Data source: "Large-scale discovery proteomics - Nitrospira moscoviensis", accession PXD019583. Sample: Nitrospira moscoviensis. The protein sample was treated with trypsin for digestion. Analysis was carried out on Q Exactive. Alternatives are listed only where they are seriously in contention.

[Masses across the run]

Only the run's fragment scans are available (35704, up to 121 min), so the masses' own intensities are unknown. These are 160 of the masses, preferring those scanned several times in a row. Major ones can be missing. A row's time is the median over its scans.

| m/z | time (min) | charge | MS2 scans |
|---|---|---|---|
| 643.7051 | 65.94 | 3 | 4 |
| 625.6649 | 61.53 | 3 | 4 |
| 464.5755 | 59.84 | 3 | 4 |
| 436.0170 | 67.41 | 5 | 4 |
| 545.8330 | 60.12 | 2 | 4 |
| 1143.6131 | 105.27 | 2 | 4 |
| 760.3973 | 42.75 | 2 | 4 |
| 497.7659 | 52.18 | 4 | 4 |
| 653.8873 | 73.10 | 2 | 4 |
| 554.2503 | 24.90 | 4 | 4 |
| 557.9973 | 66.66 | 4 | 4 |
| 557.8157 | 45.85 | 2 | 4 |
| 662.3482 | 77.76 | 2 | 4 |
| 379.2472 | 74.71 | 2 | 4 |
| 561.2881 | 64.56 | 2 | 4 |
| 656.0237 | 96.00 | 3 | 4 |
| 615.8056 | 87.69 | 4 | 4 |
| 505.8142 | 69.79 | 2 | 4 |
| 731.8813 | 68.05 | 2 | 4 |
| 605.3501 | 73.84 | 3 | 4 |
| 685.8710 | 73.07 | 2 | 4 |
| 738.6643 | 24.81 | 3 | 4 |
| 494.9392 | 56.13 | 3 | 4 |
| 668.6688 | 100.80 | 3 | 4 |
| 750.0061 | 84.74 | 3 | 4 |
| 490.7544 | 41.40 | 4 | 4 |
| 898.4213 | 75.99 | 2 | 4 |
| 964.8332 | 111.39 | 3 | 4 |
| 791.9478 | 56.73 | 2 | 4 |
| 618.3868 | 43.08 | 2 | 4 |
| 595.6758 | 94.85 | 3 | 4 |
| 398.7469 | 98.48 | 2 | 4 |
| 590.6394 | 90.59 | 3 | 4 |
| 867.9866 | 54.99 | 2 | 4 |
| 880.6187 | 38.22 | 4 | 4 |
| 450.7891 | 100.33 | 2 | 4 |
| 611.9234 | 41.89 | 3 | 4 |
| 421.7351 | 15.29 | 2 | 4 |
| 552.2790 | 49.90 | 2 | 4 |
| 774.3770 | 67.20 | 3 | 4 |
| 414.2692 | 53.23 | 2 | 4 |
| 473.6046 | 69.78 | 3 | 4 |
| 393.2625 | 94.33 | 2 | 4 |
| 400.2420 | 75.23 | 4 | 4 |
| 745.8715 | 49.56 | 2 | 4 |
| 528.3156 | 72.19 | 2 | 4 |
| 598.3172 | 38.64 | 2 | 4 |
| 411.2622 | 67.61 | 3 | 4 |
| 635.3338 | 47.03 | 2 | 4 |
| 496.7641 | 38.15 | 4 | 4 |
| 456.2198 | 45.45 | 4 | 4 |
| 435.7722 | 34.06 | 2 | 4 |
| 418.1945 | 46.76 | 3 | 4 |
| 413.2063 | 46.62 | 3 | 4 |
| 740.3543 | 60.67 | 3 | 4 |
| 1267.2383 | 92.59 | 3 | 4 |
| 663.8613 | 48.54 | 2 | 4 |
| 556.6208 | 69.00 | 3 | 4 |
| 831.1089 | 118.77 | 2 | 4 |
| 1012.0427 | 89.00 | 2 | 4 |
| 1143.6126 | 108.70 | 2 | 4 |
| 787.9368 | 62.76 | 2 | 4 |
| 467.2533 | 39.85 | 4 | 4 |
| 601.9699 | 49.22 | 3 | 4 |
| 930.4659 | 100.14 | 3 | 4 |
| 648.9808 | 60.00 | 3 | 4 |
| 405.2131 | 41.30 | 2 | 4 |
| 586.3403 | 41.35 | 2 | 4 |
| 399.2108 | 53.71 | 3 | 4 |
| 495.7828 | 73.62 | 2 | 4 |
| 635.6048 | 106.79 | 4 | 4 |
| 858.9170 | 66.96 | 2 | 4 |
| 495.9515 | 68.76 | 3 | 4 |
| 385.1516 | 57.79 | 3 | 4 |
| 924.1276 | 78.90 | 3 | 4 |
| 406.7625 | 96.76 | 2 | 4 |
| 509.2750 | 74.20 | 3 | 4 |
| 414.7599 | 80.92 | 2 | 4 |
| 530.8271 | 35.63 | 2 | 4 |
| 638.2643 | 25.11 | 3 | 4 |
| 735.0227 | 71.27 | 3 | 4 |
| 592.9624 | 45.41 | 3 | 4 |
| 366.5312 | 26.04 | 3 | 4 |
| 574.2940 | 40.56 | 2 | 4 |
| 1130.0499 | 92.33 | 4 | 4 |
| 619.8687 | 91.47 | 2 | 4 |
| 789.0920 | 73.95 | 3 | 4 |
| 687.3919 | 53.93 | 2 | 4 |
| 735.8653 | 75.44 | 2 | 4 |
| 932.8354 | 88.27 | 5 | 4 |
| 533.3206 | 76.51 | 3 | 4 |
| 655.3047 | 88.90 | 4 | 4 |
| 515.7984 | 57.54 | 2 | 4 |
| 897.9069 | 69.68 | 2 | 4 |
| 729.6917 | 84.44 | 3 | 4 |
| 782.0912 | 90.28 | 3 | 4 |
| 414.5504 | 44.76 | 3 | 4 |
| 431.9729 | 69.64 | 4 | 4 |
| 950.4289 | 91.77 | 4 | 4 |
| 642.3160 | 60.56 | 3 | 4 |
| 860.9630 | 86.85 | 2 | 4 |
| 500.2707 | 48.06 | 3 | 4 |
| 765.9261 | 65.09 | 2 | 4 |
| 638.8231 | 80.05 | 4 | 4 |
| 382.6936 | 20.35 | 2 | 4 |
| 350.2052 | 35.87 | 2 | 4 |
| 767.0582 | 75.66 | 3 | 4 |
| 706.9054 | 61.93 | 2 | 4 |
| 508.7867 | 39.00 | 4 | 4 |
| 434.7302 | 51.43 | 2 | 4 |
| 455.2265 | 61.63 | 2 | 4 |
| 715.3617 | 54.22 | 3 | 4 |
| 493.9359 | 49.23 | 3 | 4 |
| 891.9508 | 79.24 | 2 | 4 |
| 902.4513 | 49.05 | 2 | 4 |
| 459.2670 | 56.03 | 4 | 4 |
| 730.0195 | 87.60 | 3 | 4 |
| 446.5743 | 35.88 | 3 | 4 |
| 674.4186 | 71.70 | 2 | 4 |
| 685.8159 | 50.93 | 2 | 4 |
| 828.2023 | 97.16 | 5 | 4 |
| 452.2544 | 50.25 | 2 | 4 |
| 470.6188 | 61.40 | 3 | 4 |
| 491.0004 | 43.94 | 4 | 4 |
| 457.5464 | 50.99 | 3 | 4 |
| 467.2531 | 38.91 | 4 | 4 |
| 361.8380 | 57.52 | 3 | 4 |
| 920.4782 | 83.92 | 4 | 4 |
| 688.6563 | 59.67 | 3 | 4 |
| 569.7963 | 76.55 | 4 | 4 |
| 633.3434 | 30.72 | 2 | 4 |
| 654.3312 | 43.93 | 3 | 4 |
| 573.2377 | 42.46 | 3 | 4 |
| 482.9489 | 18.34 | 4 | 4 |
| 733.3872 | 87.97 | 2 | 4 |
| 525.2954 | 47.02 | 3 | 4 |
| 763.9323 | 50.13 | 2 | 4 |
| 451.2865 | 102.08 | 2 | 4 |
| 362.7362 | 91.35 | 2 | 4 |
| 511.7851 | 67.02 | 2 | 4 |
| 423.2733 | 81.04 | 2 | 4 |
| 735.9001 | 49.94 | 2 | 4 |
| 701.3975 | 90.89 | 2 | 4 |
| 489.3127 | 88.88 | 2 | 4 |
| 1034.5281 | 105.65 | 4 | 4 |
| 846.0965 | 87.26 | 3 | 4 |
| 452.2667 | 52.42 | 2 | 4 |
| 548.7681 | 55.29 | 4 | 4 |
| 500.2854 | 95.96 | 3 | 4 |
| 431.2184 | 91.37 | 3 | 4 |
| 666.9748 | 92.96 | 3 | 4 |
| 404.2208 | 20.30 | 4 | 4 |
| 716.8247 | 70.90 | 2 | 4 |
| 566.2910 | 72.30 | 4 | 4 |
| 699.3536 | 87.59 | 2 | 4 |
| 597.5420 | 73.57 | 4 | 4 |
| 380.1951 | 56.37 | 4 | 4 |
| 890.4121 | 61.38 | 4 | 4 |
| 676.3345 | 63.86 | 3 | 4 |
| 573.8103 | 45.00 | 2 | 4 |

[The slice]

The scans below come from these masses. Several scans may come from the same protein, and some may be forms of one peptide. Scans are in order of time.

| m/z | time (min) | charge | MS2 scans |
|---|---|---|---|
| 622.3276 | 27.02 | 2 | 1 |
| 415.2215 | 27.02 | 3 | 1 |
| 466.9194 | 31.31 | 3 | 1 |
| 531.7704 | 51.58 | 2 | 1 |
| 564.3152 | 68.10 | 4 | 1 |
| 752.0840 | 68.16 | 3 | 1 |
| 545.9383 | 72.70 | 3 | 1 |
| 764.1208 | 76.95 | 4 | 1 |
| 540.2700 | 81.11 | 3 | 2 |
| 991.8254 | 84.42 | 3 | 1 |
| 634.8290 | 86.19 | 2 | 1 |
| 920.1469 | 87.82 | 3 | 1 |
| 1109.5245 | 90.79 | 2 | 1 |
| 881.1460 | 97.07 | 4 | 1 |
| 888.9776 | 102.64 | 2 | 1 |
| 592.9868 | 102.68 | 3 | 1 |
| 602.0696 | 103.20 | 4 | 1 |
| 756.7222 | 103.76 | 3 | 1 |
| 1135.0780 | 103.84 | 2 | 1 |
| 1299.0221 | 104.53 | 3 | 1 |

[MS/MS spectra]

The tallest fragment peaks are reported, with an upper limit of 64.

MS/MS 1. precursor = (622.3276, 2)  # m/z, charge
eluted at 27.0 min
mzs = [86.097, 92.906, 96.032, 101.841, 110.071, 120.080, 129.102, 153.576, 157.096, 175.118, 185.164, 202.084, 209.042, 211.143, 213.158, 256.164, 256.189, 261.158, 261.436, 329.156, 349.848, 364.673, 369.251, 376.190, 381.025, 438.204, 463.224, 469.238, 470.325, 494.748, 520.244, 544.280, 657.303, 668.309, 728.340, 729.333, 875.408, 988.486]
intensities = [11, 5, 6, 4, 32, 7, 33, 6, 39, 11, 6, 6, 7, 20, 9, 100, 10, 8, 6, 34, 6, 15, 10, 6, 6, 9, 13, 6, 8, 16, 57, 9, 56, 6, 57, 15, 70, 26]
First choice: GVVLFAHGSGSGR
Assignment confidence: almost certain
Not ruled out: none
Ions assigned: y1 175.118 | y4 376.190 | y5 463.224 | y6 520.244 | y7 657.303 | y7++ 329.156 | y8 728.340 | y8++ 364.673 | y9 875.408 | y9++ 438.204 | y10 988.486 | y10++ 494.748 | y11++ 544.280 | b2 157.096 | b3 256.164 | b4 369.251 | a2 129.102 | internal VL-CO 185.164 | internal VL 213.158 | internal LF 261.158 | immonium L/I 86.097 | immonium H 110.071 | immonium F 120.080

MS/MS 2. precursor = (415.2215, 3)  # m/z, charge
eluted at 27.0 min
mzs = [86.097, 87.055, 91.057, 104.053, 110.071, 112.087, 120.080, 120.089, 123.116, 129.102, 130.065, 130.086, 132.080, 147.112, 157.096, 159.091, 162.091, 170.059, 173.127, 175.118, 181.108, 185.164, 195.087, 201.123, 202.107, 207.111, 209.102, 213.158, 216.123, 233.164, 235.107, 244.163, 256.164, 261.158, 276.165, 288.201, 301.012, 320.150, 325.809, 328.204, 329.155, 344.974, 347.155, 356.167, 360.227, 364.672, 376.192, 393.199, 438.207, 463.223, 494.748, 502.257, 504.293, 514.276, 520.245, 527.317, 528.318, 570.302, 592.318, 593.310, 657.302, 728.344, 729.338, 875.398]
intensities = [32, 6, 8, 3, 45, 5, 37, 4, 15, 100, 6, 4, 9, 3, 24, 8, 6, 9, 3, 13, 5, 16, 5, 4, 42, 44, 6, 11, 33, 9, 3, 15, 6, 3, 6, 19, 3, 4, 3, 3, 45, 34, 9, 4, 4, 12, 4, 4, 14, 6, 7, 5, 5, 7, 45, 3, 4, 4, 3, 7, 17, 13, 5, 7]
The same neutral mass as scan 1, at another charge and at about the same time. Shared peaks include scan 1's y6, y7, y7++, y8, y8++, y9, y9++ and y10++.
First choice: GVVLFAHGSGSGR
Assignment confidence: almost certain
Not ruled out: none
Ions assigned: y1 175.118 | y4 376.192 | y5 463.223 | y6 520.245 | y7 657.302 | y7++ 329.155 | y8 728.344 | y8++ 364.672 | y9 875.398 | y9++ 438.207 | y10++ 494.748 | b2 157.096 | b3 256.164 | y7-H2O++ 320.150 | a2 129.102 | internal AH-CO 181.108 | internal VL-CO 185.164 | internal HG 195.087 | internal AH 209.102 | internal VL 213.158 | internal LF-CO 233.164 | internal LF 261.158 | internal FAH 356.167 | internal VLF 360.227 | immonium L/I 86.097 | immonium H 110.071 | immonium R-NH3 112.087 | immonium F 120.080

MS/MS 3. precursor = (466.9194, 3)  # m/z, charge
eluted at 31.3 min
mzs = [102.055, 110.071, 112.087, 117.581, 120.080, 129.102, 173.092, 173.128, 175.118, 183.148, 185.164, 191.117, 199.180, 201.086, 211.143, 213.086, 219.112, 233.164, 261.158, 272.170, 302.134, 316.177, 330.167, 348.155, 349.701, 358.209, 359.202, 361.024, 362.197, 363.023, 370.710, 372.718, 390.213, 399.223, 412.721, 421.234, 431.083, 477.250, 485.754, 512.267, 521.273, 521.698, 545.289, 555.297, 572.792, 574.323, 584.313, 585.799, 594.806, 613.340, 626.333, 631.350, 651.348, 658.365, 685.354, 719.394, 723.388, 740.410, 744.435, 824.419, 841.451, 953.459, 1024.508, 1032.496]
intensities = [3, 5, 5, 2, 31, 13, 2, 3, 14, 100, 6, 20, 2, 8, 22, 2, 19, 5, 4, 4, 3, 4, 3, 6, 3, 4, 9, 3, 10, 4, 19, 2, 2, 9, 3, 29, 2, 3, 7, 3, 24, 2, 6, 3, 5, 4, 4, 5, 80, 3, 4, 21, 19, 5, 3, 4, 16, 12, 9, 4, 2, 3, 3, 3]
First choice: PIFAETPAGRPSR
Assignment confidence: almost certain
Not ruled out: none
Ions assigned: y1 175.118 | y3 359.202 | y7 740.410 | y7++ 370.710 | y8 841.451 | y8++ 421.234 | y9++ 485.754 | y10++ 521.273 | y11++ 594.806 | y12++ 651.348 | b2 211.143 | b3 358.209 | y5-NH3 555.297 | y6-NH3 626.333 | y7-NH3 723.388 | y7-NH3++ 362.197 | y8-NH3++ 412.721 | y10-NH3 1024.508 | y11-H2O++ 585.799 | b10-NH3++ 512.267 | a2 183.148 | internal AE-CO 173.092 | internal FA-CO 191.117 | internal AE 201.086 | internal FA 219.112 | internal IF-CO 233.164 | internal IF 261.158 | internal AET 302.134 | internal FAE 348.155 | immonium E 102.055 | immonium R-NH3 112.087 | immonium F 120.080

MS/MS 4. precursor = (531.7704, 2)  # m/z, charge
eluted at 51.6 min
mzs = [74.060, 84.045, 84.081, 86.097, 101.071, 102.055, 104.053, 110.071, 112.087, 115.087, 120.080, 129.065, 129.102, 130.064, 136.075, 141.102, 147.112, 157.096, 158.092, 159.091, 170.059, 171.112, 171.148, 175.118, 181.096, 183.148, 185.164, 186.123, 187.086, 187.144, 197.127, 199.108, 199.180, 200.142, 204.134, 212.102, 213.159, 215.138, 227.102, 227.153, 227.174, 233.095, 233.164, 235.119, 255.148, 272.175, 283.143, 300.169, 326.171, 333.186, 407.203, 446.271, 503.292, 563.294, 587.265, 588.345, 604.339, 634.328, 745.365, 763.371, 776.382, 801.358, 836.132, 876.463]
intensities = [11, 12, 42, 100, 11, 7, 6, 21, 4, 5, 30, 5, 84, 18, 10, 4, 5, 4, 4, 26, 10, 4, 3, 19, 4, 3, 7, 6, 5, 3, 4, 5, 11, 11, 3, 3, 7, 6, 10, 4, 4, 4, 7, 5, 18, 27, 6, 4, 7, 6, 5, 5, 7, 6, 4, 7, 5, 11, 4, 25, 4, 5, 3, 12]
First choice: WLEAGVTMR
Assignment confidence: almost certain
Not ruled out: none
Ions assigned: y1 175.118 | y3 407.203 | y5 563.294 | y6 634.328 | y7 763.371 | y8 876.463 | b2 300.169 | y1-NH3 158.092 | y7-H2O 745.365 | a2 272.175 | immonium T 74.060 | immonium E-H2O 84.045 | immonium L/I 86.097 | immonium E 102.055 | immonium M 104.053 | immonium R-NH3 112.087 | immonium W 159.091

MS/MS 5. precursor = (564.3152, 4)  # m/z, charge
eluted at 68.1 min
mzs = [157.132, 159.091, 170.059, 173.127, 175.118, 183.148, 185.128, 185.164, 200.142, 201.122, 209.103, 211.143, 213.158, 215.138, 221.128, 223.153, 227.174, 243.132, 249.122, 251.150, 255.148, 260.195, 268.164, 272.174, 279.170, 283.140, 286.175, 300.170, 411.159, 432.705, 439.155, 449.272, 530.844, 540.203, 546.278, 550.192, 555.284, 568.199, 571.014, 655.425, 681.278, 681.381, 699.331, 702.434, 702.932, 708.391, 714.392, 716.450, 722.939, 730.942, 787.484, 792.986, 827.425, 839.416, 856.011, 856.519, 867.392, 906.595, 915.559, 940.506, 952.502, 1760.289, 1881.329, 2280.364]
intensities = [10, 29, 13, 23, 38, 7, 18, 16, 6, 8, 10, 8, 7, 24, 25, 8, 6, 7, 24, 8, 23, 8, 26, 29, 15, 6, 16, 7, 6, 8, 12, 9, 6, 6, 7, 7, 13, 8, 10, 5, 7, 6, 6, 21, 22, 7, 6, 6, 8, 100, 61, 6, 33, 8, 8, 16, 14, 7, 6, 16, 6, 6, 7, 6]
First choice: IEDDAHLGPFVHLRPGVLIR
Assignment confidence: highly likely
Not ruled out: none
Ions assigned: y1 175.118 | y9++ 530.844 | y12++ 702.434 | y13++ 730.942 | y14++ 787.484 | y15++ 856.011 | y15+++ 571.014 | y19+++ 714.392 | b2 243.132 | b6 681.278 | y8-NH3 906.595 | a2 215.138 | internal LGP 268.164 | internal DDAH 439.155 | y12++ iso1 702.932 | y15++ iso1 856.519

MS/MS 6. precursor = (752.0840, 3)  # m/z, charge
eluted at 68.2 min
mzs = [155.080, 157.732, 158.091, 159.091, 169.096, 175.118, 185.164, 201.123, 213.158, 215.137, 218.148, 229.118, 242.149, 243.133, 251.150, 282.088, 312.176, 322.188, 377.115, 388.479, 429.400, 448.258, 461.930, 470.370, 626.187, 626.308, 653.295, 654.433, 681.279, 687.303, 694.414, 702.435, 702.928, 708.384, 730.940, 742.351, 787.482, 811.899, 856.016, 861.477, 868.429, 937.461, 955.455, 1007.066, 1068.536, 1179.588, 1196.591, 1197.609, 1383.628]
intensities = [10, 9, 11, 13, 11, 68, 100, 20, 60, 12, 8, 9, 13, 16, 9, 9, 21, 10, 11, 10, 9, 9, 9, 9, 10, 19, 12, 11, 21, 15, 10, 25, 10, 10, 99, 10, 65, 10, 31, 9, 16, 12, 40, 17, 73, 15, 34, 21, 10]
The same neutral mass as scan 5, at another charge and at about the same time. Shared peaks include that scan's b2, b6, y1, y12++, y13++, y14++ and y15++.
First choice: IEDDAHLGPFVHLRPGVLIR
Assignment confidence: highly likely
Not ruled out: none
Ions assigned: y1 175.118 | y6 654.433 | y12++ 702.435 | y13++ 730.940 | y14++ 787.482 | y15++ 856.016 | b2 243.133 | b6 681.279 | y1-NH3 158.091 | a2 215.137 | internal AHL 322.188
Probable second peptide in the scan: LVASEC[+57.0215]VNWQLSDLQAEHR (3+), giving b2 213.158 | y2 312.176 | y7 868.429 | y8 955.455 | y9 1068.536 | y10 1196.591

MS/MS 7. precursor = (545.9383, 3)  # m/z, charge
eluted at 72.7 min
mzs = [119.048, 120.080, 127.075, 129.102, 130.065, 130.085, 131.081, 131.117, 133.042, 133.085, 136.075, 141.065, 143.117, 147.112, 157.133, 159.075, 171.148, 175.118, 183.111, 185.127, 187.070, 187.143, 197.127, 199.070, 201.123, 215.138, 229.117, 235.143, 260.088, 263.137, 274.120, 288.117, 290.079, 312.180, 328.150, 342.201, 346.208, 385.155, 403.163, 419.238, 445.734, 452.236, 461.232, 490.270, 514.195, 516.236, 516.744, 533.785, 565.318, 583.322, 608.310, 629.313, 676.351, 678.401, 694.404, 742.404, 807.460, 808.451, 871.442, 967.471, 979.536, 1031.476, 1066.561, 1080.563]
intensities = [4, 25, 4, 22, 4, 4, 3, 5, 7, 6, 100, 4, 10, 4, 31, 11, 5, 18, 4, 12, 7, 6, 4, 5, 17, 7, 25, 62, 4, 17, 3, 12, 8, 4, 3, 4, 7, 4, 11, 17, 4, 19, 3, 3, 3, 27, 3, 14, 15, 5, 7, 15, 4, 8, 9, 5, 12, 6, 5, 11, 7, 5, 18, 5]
First choice: YVVELC[+57.0215]ELIGM[+15.9949]HR selected as M+1
Assignment confidence: almost certain
Not ruled out: none
Ions assigned: y1 175.118 | y2 312.180 | y4 516.236 | y5 629.313 | y6 742.404 | y7 871.442 | y8 1031.476 | b2 263.137 | y4-CH4SO 452.236 | y5-CH4SO 565.318 | y6-CH4SO 678.401 | y8-CH4SO 967.471 | y9-CH4SO 1080.563 | a2 235.143 | internal VEL 342.201 | internal ELC[+57.0215]-H2O 385.155 | internal ELC[+57.0215] 403.163 | immonium C(cam) 133.042 | immonium Y 136.075

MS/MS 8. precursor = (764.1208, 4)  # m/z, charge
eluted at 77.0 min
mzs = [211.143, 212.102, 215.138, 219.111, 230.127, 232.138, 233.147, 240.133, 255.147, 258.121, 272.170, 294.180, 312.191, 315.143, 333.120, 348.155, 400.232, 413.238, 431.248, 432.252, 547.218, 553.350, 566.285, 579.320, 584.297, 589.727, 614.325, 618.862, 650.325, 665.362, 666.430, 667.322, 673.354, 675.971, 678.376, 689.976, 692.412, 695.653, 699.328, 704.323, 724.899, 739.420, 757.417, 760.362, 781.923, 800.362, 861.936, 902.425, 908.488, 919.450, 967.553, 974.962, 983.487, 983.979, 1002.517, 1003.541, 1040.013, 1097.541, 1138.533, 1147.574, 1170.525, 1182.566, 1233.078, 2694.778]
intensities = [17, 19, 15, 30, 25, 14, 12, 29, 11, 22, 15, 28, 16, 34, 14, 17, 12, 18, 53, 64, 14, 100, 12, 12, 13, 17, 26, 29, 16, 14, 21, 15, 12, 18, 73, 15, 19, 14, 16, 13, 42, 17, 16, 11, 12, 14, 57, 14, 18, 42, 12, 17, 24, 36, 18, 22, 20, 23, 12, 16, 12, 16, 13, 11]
First choice: AWGLC[+57.0215]TAVDLQDC[+57.0215]NPDLIRDADHIKR selected as M+1
Assignment confidence: highly likely
Not ruled out: none
Ions assigned: y4 553.350 | y6 739.420 | y10++ 618.862 | y12++ 724.899 | y13++ 781.923 | y14++ 861.936 | y15++ 919.450 | y16++ 983.487 | y17++ 1040.013 | y18++ 1097.541 | b2 258.121 | b3 315.143 | y16-NH3++ 974.962 | a2 230.127 | internal C[+57.0215]TA 333.120

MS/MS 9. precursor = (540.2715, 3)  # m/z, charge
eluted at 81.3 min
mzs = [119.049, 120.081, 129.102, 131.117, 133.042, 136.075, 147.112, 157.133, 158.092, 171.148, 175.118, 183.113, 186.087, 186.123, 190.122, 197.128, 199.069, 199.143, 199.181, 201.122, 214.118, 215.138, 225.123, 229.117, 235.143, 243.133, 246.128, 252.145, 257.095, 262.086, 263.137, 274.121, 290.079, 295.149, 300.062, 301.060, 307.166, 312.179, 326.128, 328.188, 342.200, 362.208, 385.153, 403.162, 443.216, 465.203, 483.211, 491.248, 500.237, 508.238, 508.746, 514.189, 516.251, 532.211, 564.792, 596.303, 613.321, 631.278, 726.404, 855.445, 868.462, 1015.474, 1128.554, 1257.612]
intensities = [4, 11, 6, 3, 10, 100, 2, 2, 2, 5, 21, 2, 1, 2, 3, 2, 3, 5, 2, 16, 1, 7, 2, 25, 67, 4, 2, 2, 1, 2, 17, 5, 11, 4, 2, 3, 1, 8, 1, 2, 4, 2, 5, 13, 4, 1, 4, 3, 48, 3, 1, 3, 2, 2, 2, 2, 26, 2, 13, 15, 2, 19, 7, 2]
First choice: YVVELC[+57.0215]ELIGMHR
Assignment confidence: almost certain
Not ruled out: none
Ions assigned: y1 175.118 | y2 312.179 | y3 443.216 | y4 500.237 | y5 613.321 | y5++ 307.166 | y6 726.404 | y7 855.445 | y8 1015.474 | y8++ 508.238 | y9 1128.554 | y9++ 564.792 | y10 1257.612 | b2 263.137 | b3 362.208 | b4 491.248 | y1-NH3 158.092 | y2-NH3 295.149 | y4-NH3 483.211 | y5-NH3 596.303 | a2 235.143 | internal VV-CO 171.148 | internal VV 199.143 | internal VE-CO 201.122 | internal EL-CO 215.138 | internal EL-H2O 225.123 | internal VE 229.117 | internal EL 243.133 | internal LC[+57.0215]-CO 246.128 | internal C[+57.0215]E-CO 262.086 | internal LC[+57.0215] 274.121 | internal C[+57.0215]E 290.079 | internal GMH 326.128 | internal VVE 328.188 | internal VEL 342.200 | internal ELC[+57.0215]-H2O 385.153 | internal ELC[+57.0215] 403.162 | immonium C(cam) 133.042 | immonium Y 136.075

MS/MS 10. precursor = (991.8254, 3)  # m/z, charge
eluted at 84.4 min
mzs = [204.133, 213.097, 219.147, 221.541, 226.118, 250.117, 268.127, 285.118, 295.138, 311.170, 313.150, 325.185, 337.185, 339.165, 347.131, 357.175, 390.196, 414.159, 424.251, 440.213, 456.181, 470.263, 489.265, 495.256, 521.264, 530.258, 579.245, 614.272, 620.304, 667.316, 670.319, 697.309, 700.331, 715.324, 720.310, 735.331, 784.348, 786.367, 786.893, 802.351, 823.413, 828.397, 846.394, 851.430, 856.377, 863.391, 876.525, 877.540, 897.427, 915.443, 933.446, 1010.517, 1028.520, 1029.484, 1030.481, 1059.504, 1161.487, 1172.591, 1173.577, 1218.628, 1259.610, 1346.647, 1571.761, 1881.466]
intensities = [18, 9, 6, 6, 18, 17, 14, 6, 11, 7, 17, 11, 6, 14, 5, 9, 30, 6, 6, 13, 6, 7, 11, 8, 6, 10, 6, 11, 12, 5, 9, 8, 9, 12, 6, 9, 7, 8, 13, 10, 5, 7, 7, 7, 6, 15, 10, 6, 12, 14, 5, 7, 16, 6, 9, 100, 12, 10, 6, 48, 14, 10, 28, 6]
First choice: SISAGSESTILPTSAPGASSLPVQDMVGEGK
Assignment confidence: highly likely
Not ruled out: none
Ions assigned: y2 204.133 | y4 390.196 | y5 489.265 | y6 620.304 | y7 735.331 | y8 863.391 | y10 1059.504 | y10++ 530.258 | y11 1172.591 | y12 1259.610 | y13 1346.647 | y16 1571.761 | b10 933.446 | b7-H2O 614.272 | b9-H2O 802.351 | b10-H2O 915.443 | b11-H2O 1028.520 | internal APG 226.118 | internal SAPG 313.150 | internal PVQ 325.185 | internal PTSA 357.175 | internal PVQD 440.213 | internal PVQDMV 670.319

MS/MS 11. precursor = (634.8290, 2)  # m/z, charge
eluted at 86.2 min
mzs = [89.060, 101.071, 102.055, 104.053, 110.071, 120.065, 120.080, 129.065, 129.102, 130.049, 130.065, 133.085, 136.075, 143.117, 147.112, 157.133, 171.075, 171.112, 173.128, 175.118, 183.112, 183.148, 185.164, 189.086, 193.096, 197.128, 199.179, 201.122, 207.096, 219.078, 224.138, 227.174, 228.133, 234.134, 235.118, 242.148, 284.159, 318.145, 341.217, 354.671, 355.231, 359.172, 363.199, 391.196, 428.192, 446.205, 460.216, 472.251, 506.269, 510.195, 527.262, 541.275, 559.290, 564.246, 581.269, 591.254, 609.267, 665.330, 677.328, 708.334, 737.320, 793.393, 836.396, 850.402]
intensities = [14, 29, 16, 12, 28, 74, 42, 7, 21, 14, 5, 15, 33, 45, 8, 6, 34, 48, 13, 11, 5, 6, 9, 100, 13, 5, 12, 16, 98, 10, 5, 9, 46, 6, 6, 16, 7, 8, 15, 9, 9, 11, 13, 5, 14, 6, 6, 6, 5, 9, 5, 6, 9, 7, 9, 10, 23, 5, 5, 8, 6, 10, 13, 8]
First choice: VAGYSMVQLIST
Assignment confidence: almost certain
Not ruled out: none
Ions assigned: y1 120.065 | y2 207.096 | b2 171.112 | b3 228.133 | b4 391.196 | b6 609.267 | b7 708.334 | b8 836.396 | y1-H2O 102.055 | y2-H2O 189.086 | b5-H2O 460.216 | b6-H2O 591.254 | a2 143.117 | a4 363.199 | a6 581.269 | internal AG 129.065 | internal IS-CO 173.128 | internal IS-H2O 183.112 | internal LI-CO 199.179 | internal IS 201.122 | internal SM 219.078 | internal LI 227.174 | internal QL 242.148 | internal SMV 318.145 | internal VQL 341.217 | internal QLI 355.231 | internal MVQ 359.172 | internal SMVQ 446.205 | immonium Q 101.071 | immonium M 104.053 | immonium Y 136.075

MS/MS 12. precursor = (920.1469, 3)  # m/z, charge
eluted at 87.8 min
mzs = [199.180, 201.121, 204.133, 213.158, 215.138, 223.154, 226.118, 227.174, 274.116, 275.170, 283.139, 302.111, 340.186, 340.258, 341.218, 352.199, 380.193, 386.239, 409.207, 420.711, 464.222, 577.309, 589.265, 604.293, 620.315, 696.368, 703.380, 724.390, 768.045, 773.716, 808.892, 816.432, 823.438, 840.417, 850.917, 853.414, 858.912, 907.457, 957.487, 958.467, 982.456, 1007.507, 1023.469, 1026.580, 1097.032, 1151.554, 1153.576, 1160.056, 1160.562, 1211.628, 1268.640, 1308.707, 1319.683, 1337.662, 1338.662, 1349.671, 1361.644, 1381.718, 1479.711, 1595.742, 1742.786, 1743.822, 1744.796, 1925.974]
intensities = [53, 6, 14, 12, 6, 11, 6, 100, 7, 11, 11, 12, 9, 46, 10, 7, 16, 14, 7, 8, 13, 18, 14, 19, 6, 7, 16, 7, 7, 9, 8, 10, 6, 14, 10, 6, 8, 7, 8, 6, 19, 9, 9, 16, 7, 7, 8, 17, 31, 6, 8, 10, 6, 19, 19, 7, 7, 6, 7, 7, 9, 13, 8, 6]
First choice: LIIVPGATHLFEEPGTLEHVAEEAGK selected as M+1
Assignment confidence: highly likely
Not ruled out: none
Ions assigned: y2 204.133 | y3 275.170 | y6 604.293 | y8 840.417 | y8++ 420.711 | y13 1337.662 | y15 1595.742 | y22++ 1160.056 | b2 227.174 | b3 340.258 | y22-NH3++ 1151.554 | b24-H2O++ 1268.640 | a2 199.180 | internal PGA 226.118 | internal THL 352.199 | internal LEH 380.193 | internal PGATH 464.222 | internal PGATHL 577.309 | y22++ iso1 1160.562 | y13 iso1 1338.662

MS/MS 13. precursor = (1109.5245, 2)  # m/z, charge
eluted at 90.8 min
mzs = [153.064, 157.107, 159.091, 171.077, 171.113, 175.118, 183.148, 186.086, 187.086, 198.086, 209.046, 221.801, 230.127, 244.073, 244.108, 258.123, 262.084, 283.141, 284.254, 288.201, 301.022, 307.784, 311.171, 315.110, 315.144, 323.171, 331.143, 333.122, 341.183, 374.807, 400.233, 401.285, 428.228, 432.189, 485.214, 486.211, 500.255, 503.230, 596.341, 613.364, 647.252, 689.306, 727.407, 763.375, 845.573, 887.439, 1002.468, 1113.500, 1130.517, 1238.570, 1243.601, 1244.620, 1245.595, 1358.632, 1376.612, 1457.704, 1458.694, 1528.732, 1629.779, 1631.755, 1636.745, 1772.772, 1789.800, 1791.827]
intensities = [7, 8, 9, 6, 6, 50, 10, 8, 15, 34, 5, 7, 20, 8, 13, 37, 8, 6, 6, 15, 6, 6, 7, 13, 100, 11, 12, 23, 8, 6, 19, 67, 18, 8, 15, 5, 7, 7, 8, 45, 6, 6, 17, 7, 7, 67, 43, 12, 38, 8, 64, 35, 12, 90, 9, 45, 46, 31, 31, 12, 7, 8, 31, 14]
First choice: AWGLC[+57.0215]TAVDLQDC[+57.0215]NPDLIR selected as M+1
Assignment confidence: almost certain
Not ruled out: none
Ions assigned: y1 175.118 | y2 288.201 | y3 401.285 | y5 613.364 | y6 727.407 | y7 887.439 | y8 1002.468 | y9 1130.517 | y10 1243.601 | y11 1358.632 | y12 1457.704 | y13 1528.732 | y14 1629.779 | y15 1789.800 | b2 258.123 | b3 315.144 | b4 428.228 | b6 689.306 | y1-H2O 157.107 | y5-NH3 596.341 | y9-NH3 1113.500 | y15-NH3 1772.772 | a2 230.127 | a4 400.233 | internal GL 171.113 | internal C[+57.0215]T-H2O 244.073 | internal WG 244.108 | internal C[+57.0215]T 262.084 | internal C[+57.0215]TA-H2O 315.110 | internal GLC[+57.0215] 331.143 | internal C[+57.0215]TA 333.122 | internal GLC[+57.0215]T 432.189 | immonium W 159.091

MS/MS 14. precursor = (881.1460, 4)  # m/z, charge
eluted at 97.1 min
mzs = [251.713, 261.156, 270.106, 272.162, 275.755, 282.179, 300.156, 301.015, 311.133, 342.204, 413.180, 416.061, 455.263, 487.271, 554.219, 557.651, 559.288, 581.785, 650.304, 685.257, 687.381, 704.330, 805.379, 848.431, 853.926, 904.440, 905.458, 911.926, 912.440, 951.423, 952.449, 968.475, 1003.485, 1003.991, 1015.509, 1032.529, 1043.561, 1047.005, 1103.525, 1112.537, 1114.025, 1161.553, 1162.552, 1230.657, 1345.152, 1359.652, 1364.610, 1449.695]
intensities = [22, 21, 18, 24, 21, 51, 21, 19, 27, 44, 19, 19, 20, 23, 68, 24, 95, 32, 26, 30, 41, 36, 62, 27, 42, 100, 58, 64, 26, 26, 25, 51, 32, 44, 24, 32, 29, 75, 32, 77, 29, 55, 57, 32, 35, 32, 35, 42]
First choice: unassigned

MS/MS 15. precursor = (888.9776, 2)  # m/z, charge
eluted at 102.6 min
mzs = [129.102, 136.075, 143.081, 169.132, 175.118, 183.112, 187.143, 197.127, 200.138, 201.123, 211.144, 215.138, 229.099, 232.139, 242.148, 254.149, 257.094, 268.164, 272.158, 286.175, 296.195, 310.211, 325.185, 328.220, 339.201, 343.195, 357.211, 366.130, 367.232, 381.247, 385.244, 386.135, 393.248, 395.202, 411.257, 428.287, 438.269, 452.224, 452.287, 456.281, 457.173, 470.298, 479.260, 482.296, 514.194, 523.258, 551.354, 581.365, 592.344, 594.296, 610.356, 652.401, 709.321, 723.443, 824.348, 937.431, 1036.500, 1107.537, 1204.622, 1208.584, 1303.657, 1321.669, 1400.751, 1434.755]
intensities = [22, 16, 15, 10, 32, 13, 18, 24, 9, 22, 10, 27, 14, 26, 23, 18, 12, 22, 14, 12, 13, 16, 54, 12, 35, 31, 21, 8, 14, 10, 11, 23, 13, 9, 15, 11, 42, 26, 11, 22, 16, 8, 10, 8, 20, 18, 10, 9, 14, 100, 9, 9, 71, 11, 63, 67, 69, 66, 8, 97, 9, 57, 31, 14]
First choice: AAVTLLTAVLDDAAGYGR
Assignment confidence: almost certain
Not ruled out: none
Ions assigned: y1 175.118 | y2 232.139 | y3 395.202 | y4 452.224 | y5 523.258 | y6 594.296 | y7 709.321 | y8 824.348 | y9 937.431 | y10 1036.500 | y11 1107.537 | y12 1208.584 | y13 1321.669 | y14 1434.755 | b2 143.081 | b3 242.148 | b4 343.195 | b5 456.281 | y13-H2O 1303.657 | b4-H2O 325.185 | b5-H2O 438.269 | b6-H2O 551.354 | b7-H2O 652.401 | b8-H2O 723.443 | a5 428.287 | internal VT-H2O 183.112 | internal TL-CO 187.143 | internal TL-H2O 197.127 | internal VT 201.123 | internal TL 215.138 | internal AVT-H2O 254.149 | internal LTA-H2O 268.164 | internal AVT 272.158 | internal LTA 286.175 | internal TLL-H2O 310.211 | internal TLL 328.220 | internal AVTL 385.244 | immonium Y 136.075

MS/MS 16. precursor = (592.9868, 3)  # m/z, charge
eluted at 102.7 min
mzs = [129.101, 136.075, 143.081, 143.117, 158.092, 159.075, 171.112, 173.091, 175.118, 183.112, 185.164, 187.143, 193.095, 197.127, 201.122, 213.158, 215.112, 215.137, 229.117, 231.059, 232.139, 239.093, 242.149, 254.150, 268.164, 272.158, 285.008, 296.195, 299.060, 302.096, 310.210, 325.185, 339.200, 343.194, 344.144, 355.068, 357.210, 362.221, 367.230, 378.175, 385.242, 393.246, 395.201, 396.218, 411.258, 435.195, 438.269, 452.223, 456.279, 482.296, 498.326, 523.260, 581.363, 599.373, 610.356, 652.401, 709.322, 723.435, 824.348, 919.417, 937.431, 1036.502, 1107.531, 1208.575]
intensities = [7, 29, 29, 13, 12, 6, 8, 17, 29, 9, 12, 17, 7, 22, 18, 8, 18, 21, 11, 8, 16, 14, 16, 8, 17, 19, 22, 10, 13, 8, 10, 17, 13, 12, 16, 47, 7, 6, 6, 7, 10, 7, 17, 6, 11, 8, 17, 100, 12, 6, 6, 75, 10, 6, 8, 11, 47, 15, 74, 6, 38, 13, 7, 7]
Same neutral mass as scan 15, at another charge and at about the same time. The peaks in common include scan 15's y4, y5, y7, y8, y9, y10, y11 and y12.
First choice: AAVTLLTAVLDDAAGYGR
Assignment confidence: almost certain
Not ruled out: none
Ions assigned: y1 175.118 | y2 232.139 | y3 395.201 | y4 452.223 | y5 523.260 | y7 709.322 | y8 824.348 | y9 937.431 | y10 1036.502 | y11 1107.531 | y12 1208.575 | b2 143.081 | b3 242.149 | b4 343.194 | b5 456.279 | y1-NH3 158.092 | y2-NH3 215.112 | y3-NH3 378.175 | y4-NH3 435.195 | y9-H2O 919.417 | b4-H2O 325.185 | b5-H2O 438.269 | b7-H2O 652.401 | b8-H2O 723.435 | internal AV-CO 143.117 | internal AV 171.112 | internal TA 173.091 | internal VT-H2O 183.112 | internal VL-CO 185.164 | internal TL-CO 187.143 | internal TL-H2O 197.127 | internal VT 201.122 | internal VL 213.158 | internal TL 215.137 | internal LD 229.117 | internal DD 231.059 | internal AVT-H2O 254.150 | internal AVT 272.158 | internal DDA 302.096 | internal LDD 344.144 | internal AVTL 385.242 | immonium Y 136.075

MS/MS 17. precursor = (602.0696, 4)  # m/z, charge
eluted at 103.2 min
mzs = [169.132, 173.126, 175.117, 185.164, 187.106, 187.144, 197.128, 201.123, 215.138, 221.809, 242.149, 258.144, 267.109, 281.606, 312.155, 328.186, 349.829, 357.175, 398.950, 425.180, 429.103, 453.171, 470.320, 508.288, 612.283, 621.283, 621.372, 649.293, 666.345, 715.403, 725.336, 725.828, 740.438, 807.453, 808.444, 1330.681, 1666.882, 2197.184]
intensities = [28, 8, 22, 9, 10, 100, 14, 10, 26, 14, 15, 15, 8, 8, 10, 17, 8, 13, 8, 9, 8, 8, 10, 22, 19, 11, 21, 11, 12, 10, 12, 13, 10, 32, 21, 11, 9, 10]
First choice: TLPVDEAHLVSGLEHWLYGLR
Assignment confidence: highly likely
Not ruled out: none
Ions assigned: y1 175.117 | y4 508.288 | y5 621.372 | y6 807.453 | y11 1330.681 | b2 215.138 | b2-H2O 197.128 | a2 187.144 | internal VS 187.106 | internal SGL 258.144 | internal EH 267.109 | internal PVD 312.155 | internal DEAH 453.171 | internal PVDEAH 649.293

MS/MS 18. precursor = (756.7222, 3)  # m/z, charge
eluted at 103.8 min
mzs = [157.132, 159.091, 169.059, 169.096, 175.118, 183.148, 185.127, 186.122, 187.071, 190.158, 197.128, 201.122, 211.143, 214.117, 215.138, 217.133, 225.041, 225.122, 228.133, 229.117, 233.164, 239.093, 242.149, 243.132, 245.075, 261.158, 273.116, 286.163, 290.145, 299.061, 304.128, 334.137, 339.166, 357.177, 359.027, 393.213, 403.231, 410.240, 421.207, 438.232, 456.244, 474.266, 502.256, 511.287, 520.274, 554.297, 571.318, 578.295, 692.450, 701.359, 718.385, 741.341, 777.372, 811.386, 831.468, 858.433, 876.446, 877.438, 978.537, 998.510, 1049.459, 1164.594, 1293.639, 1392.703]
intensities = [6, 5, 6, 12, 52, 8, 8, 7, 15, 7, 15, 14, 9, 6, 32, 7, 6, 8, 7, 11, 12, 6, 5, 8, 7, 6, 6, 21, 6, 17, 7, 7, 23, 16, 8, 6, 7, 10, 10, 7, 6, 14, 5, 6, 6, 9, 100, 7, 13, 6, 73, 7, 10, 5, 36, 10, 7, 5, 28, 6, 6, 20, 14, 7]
First choice: EINVGTYVVEGEFLFPALDR
Assignment confidence: almost certain
Not ruled out: none
Ions assigned: y1 175.118 | y2 290.145 | y3 403.231 | y4 474.266 | y5 571.318 | y5++ 286.163 | y6 718.385 | y7 831.468 | y8 978.537 | y9++ 554.297 | y10 1164.594 | y11 1293.639 | y12 1392.703 | b2 243.132 | b3 357.177 | b4 456.244 | b7 777.372 | b8 876.446 | y2-NH3 273.116 | y6-NH3 701.359 | b2-H2O 225.122 | b3-H2O 339.166 | b4-H2O 438.232 | b8-H2O 858.433 | a2 215.138 | internal AL-CO 157.132 | internal EG-H2O 169.059 | internal PA 169.096 | internal AL 185.127 | internal NV-CO 186.122 | internal EG 187.071 | internal VE-CO 201.122 | internal NV 214.117 | internal IN 228.133 | internal VE 229.117 | internal FL-CO 233.164 | internal FL 261.158 | internal GEF 334.137 | internal VGTY 421.207

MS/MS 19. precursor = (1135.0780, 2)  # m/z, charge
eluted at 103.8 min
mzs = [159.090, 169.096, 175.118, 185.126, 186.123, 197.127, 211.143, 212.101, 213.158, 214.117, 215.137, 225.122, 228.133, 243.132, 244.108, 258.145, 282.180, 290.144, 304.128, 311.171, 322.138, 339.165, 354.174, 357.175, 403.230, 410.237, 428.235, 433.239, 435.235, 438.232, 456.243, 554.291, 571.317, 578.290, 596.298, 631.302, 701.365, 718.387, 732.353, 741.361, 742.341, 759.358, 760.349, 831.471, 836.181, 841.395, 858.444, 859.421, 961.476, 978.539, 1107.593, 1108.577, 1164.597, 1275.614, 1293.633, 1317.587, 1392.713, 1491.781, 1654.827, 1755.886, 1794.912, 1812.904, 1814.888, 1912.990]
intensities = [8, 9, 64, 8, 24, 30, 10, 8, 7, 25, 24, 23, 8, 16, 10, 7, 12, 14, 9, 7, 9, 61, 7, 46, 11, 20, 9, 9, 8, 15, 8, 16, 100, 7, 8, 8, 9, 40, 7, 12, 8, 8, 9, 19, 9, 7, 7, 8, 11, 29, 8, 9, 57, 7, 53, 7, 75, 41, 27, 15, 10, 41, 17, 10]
First choice: EINVGTYVVEGEFLFPALDR selected as M+1
Assignment confidence: almost certain
Not ruled out: none
Ions assigned: y1 175.118 | y2 290.144 | y3 403.230 | y5 571.317 | y6 718.387 | y7 831.471 | y8 978.539 | y9 1107.593 | y10 1164.597 | y11 1293.633 | y12 1392.713 | y13 1491.781 | y14 1654.827 | y15 1755.886 | y16 1812.904 | b2 243.132 | b3 357.175 | b4 456.243 | b16 1794.912 | y5-NH3 554.291 | y6-NH3 701.365 | y11-H2O 1275.614 | b2-H2O 225.122 | b3-H2O 339.165 | b4-H2O 438.232 | b6-H2O 596.298 | b7-H2O 759.358 | b7-NH3 760.349 | b8-H2O 858.444 | b8-NH3 859.421 | a2 215.137 | internal PA 169.096 | internal AL 185.126 | internal NV-CO 186.123 | internal NV 214.117 | internal IN 228.133 | internal VGT 258.145 | internal PAL 282.180 | internal GTY-H2O 304.128 | internal GTY 322.138

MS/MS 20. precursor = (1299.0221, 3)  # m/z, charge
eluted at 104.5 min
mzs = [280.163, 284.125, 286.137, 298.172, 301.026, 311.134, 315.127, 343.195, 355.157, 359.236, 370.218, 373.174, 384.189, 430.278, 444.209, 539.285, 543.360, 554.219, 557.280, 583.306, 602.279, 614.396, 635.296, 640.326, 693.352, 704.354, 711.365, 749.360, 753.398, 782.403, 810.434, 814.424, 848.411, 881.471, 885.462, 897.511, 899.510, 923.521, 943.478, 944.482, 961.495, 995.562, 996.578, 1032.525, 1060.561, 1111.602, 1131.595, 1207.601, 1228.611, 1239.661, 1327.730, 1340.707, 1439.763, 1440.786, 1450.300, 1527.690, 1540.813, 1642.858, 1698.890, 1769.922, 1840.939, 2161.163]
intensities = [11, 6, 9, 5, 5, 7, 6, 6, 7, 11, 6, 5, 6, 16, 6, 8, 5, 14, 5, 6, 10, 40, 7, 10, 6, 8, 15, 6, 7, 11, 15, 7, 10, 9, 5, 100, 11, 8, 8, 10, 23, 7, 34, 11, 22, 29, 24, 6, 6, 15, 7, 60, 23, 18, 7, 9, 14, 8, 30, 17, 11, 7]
First choice: VFLGSDTQLVAPVTVGEGAVIAAGTTVTQDVPADALAIAR selected as M+1
Assignment confidence: highly likely
Not ruled out: none
Ions assigned: y3 359.236 | y4 430.278 | y5 543.360 | y6 614.396 | y9 897.511 | y10 996.578 | y11 1111.602 | y12 1239.661 | y13 1340.707 | y14 1439.763 | y15 1540.813 | y17 1698.890 | y18 1769.922 | y18++ 885.462 | y19 1840.939 | b8 848.411 | b9 961.495 | b10 1060.561 | b11 1131.595 | b13 1327.730 | b9-H2O 943.478 | internal PVT-H2O 280.163 | internal PAD 284.125 | internal VGE 286.137 | internal PVT 298.172 | internal GEGA 315.127 | internal TQL 343.195 | internal PADA 355.157 | internal VTQD 444.209 | internal PVTVGE 583.306 | b9-H2O iso1 944.482

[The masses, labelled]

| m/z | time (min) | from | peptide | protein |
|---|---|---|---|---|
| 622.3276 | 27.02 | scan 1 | GVVLFAHGSGSGR | AB hydrolase-1 domain-containing protein (A0A0K2GH09) |
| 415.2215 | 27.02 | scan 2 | GVVLFAHGSGSGR | AB hydrolase-1 domain-containing protein (A0A0K2GH09) |
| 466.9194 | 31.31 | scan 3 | PIFAETPAGRPSR | glmU |
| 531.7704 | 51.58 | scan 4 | WLEAGVTMR | glmU |
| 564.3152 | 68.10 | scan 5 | IEDDAHLGPFVHLRPGVLIR | glmU |
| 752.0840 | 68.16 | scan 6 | IEDDAHLGPFVHLRPGVLIR | glmU |
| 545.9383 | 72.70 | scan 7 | YVVELC[+57.0215]ELIGM[+15.9949]HR selected as M+1 | S-adenosylmethionine decarboxylase (A0A0K2G7S7) |
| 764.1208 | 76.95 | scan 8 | AWGLC[+57.0215]TAVDLQDC[+57.0215]NPDLIRDADHIKR selected as M+1 | S-adenosylmethionine decarboxylase (A0A0K2G7S7) |
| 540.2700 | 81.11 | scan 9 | YVVELC[+57.0215]ELIGMHR | S-adenosylmethionine decarboxylase (A0A0K2G7S7) |
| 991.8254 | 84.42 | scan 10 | SISAGSESTILPTSAPGASSLPVQDMVGEGK | S-adenosylmethionine decarboxylase (A0A0K2G7S7) |
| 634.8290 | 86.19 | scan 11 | VAGYSMVQLIST | S-adenosylmethionine decarboxylase (A0A0K2G7S7) |
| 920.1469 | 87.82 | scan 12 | LIIVPGATHLFEEPGTLEHVAEEAGK selected as M+1 | AB hydrolase-1 domain-containing protein (A0A0K2GH09) |
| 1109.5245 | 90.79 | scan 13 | AWGLC[+57.0215]TAVDLQDC[+57.0215]NPDLIR selected as M+1 | S-adenosylmethionine decarboxylase (A0A0K2G7S7) |
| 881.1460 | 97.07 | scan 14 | unassigned | - |
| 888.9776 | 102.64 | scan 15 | AAVTLLTAVLDDAAGYGR | glmU |
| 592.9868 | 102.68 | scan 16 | AAVTLLTAVLDDAAGYGR | glmU |
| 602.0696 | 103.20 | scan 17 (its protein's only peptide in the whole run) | TLPVDEAHLVSGLEHWLYGLR | Uncharacterized protein (A0A0K2GGT6) (rests on one peptide) |
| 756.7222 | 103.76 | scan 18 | EINVGTYVVEGEFLFPALDR | glmU |
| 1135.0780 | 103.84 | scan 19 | EINVGTYVVEGEFLFPALDR selected as M+1 | glmU |
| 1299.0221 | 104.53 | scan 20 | VFLGSDTQLVAPVTVGEGAVIAAGTTVTQDVPADALAIAR selected as M+1 | glmU |

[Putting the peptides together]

- Scans 1, 2 and 12: 2 peptides of AB hydrolase-1 domain-containing protein (NITMOv2_3837, A0A0K2GH09). These scans cover residues 29-41 and 180-205 of its 212 residues.
- Scans 3, 4, 5, 6, 15, 16, 18, 19 and 20: 6 peptides of Bifunctional protein GlmU (glmU, A0A0K2GFU2). These scans cover residues 101-113, 141-158, 194-213, 274-282, 347-366 and 428-467 of its 521 residues.
- Scans 7, 8, 9, 10, 11 and 13: 5 peptides of S-adenosylmethionine decarboxylase (NITMOv2_0590, A0A0K2G7S7). These scans cover residues 2-71 and 85-96 of its 146 residues.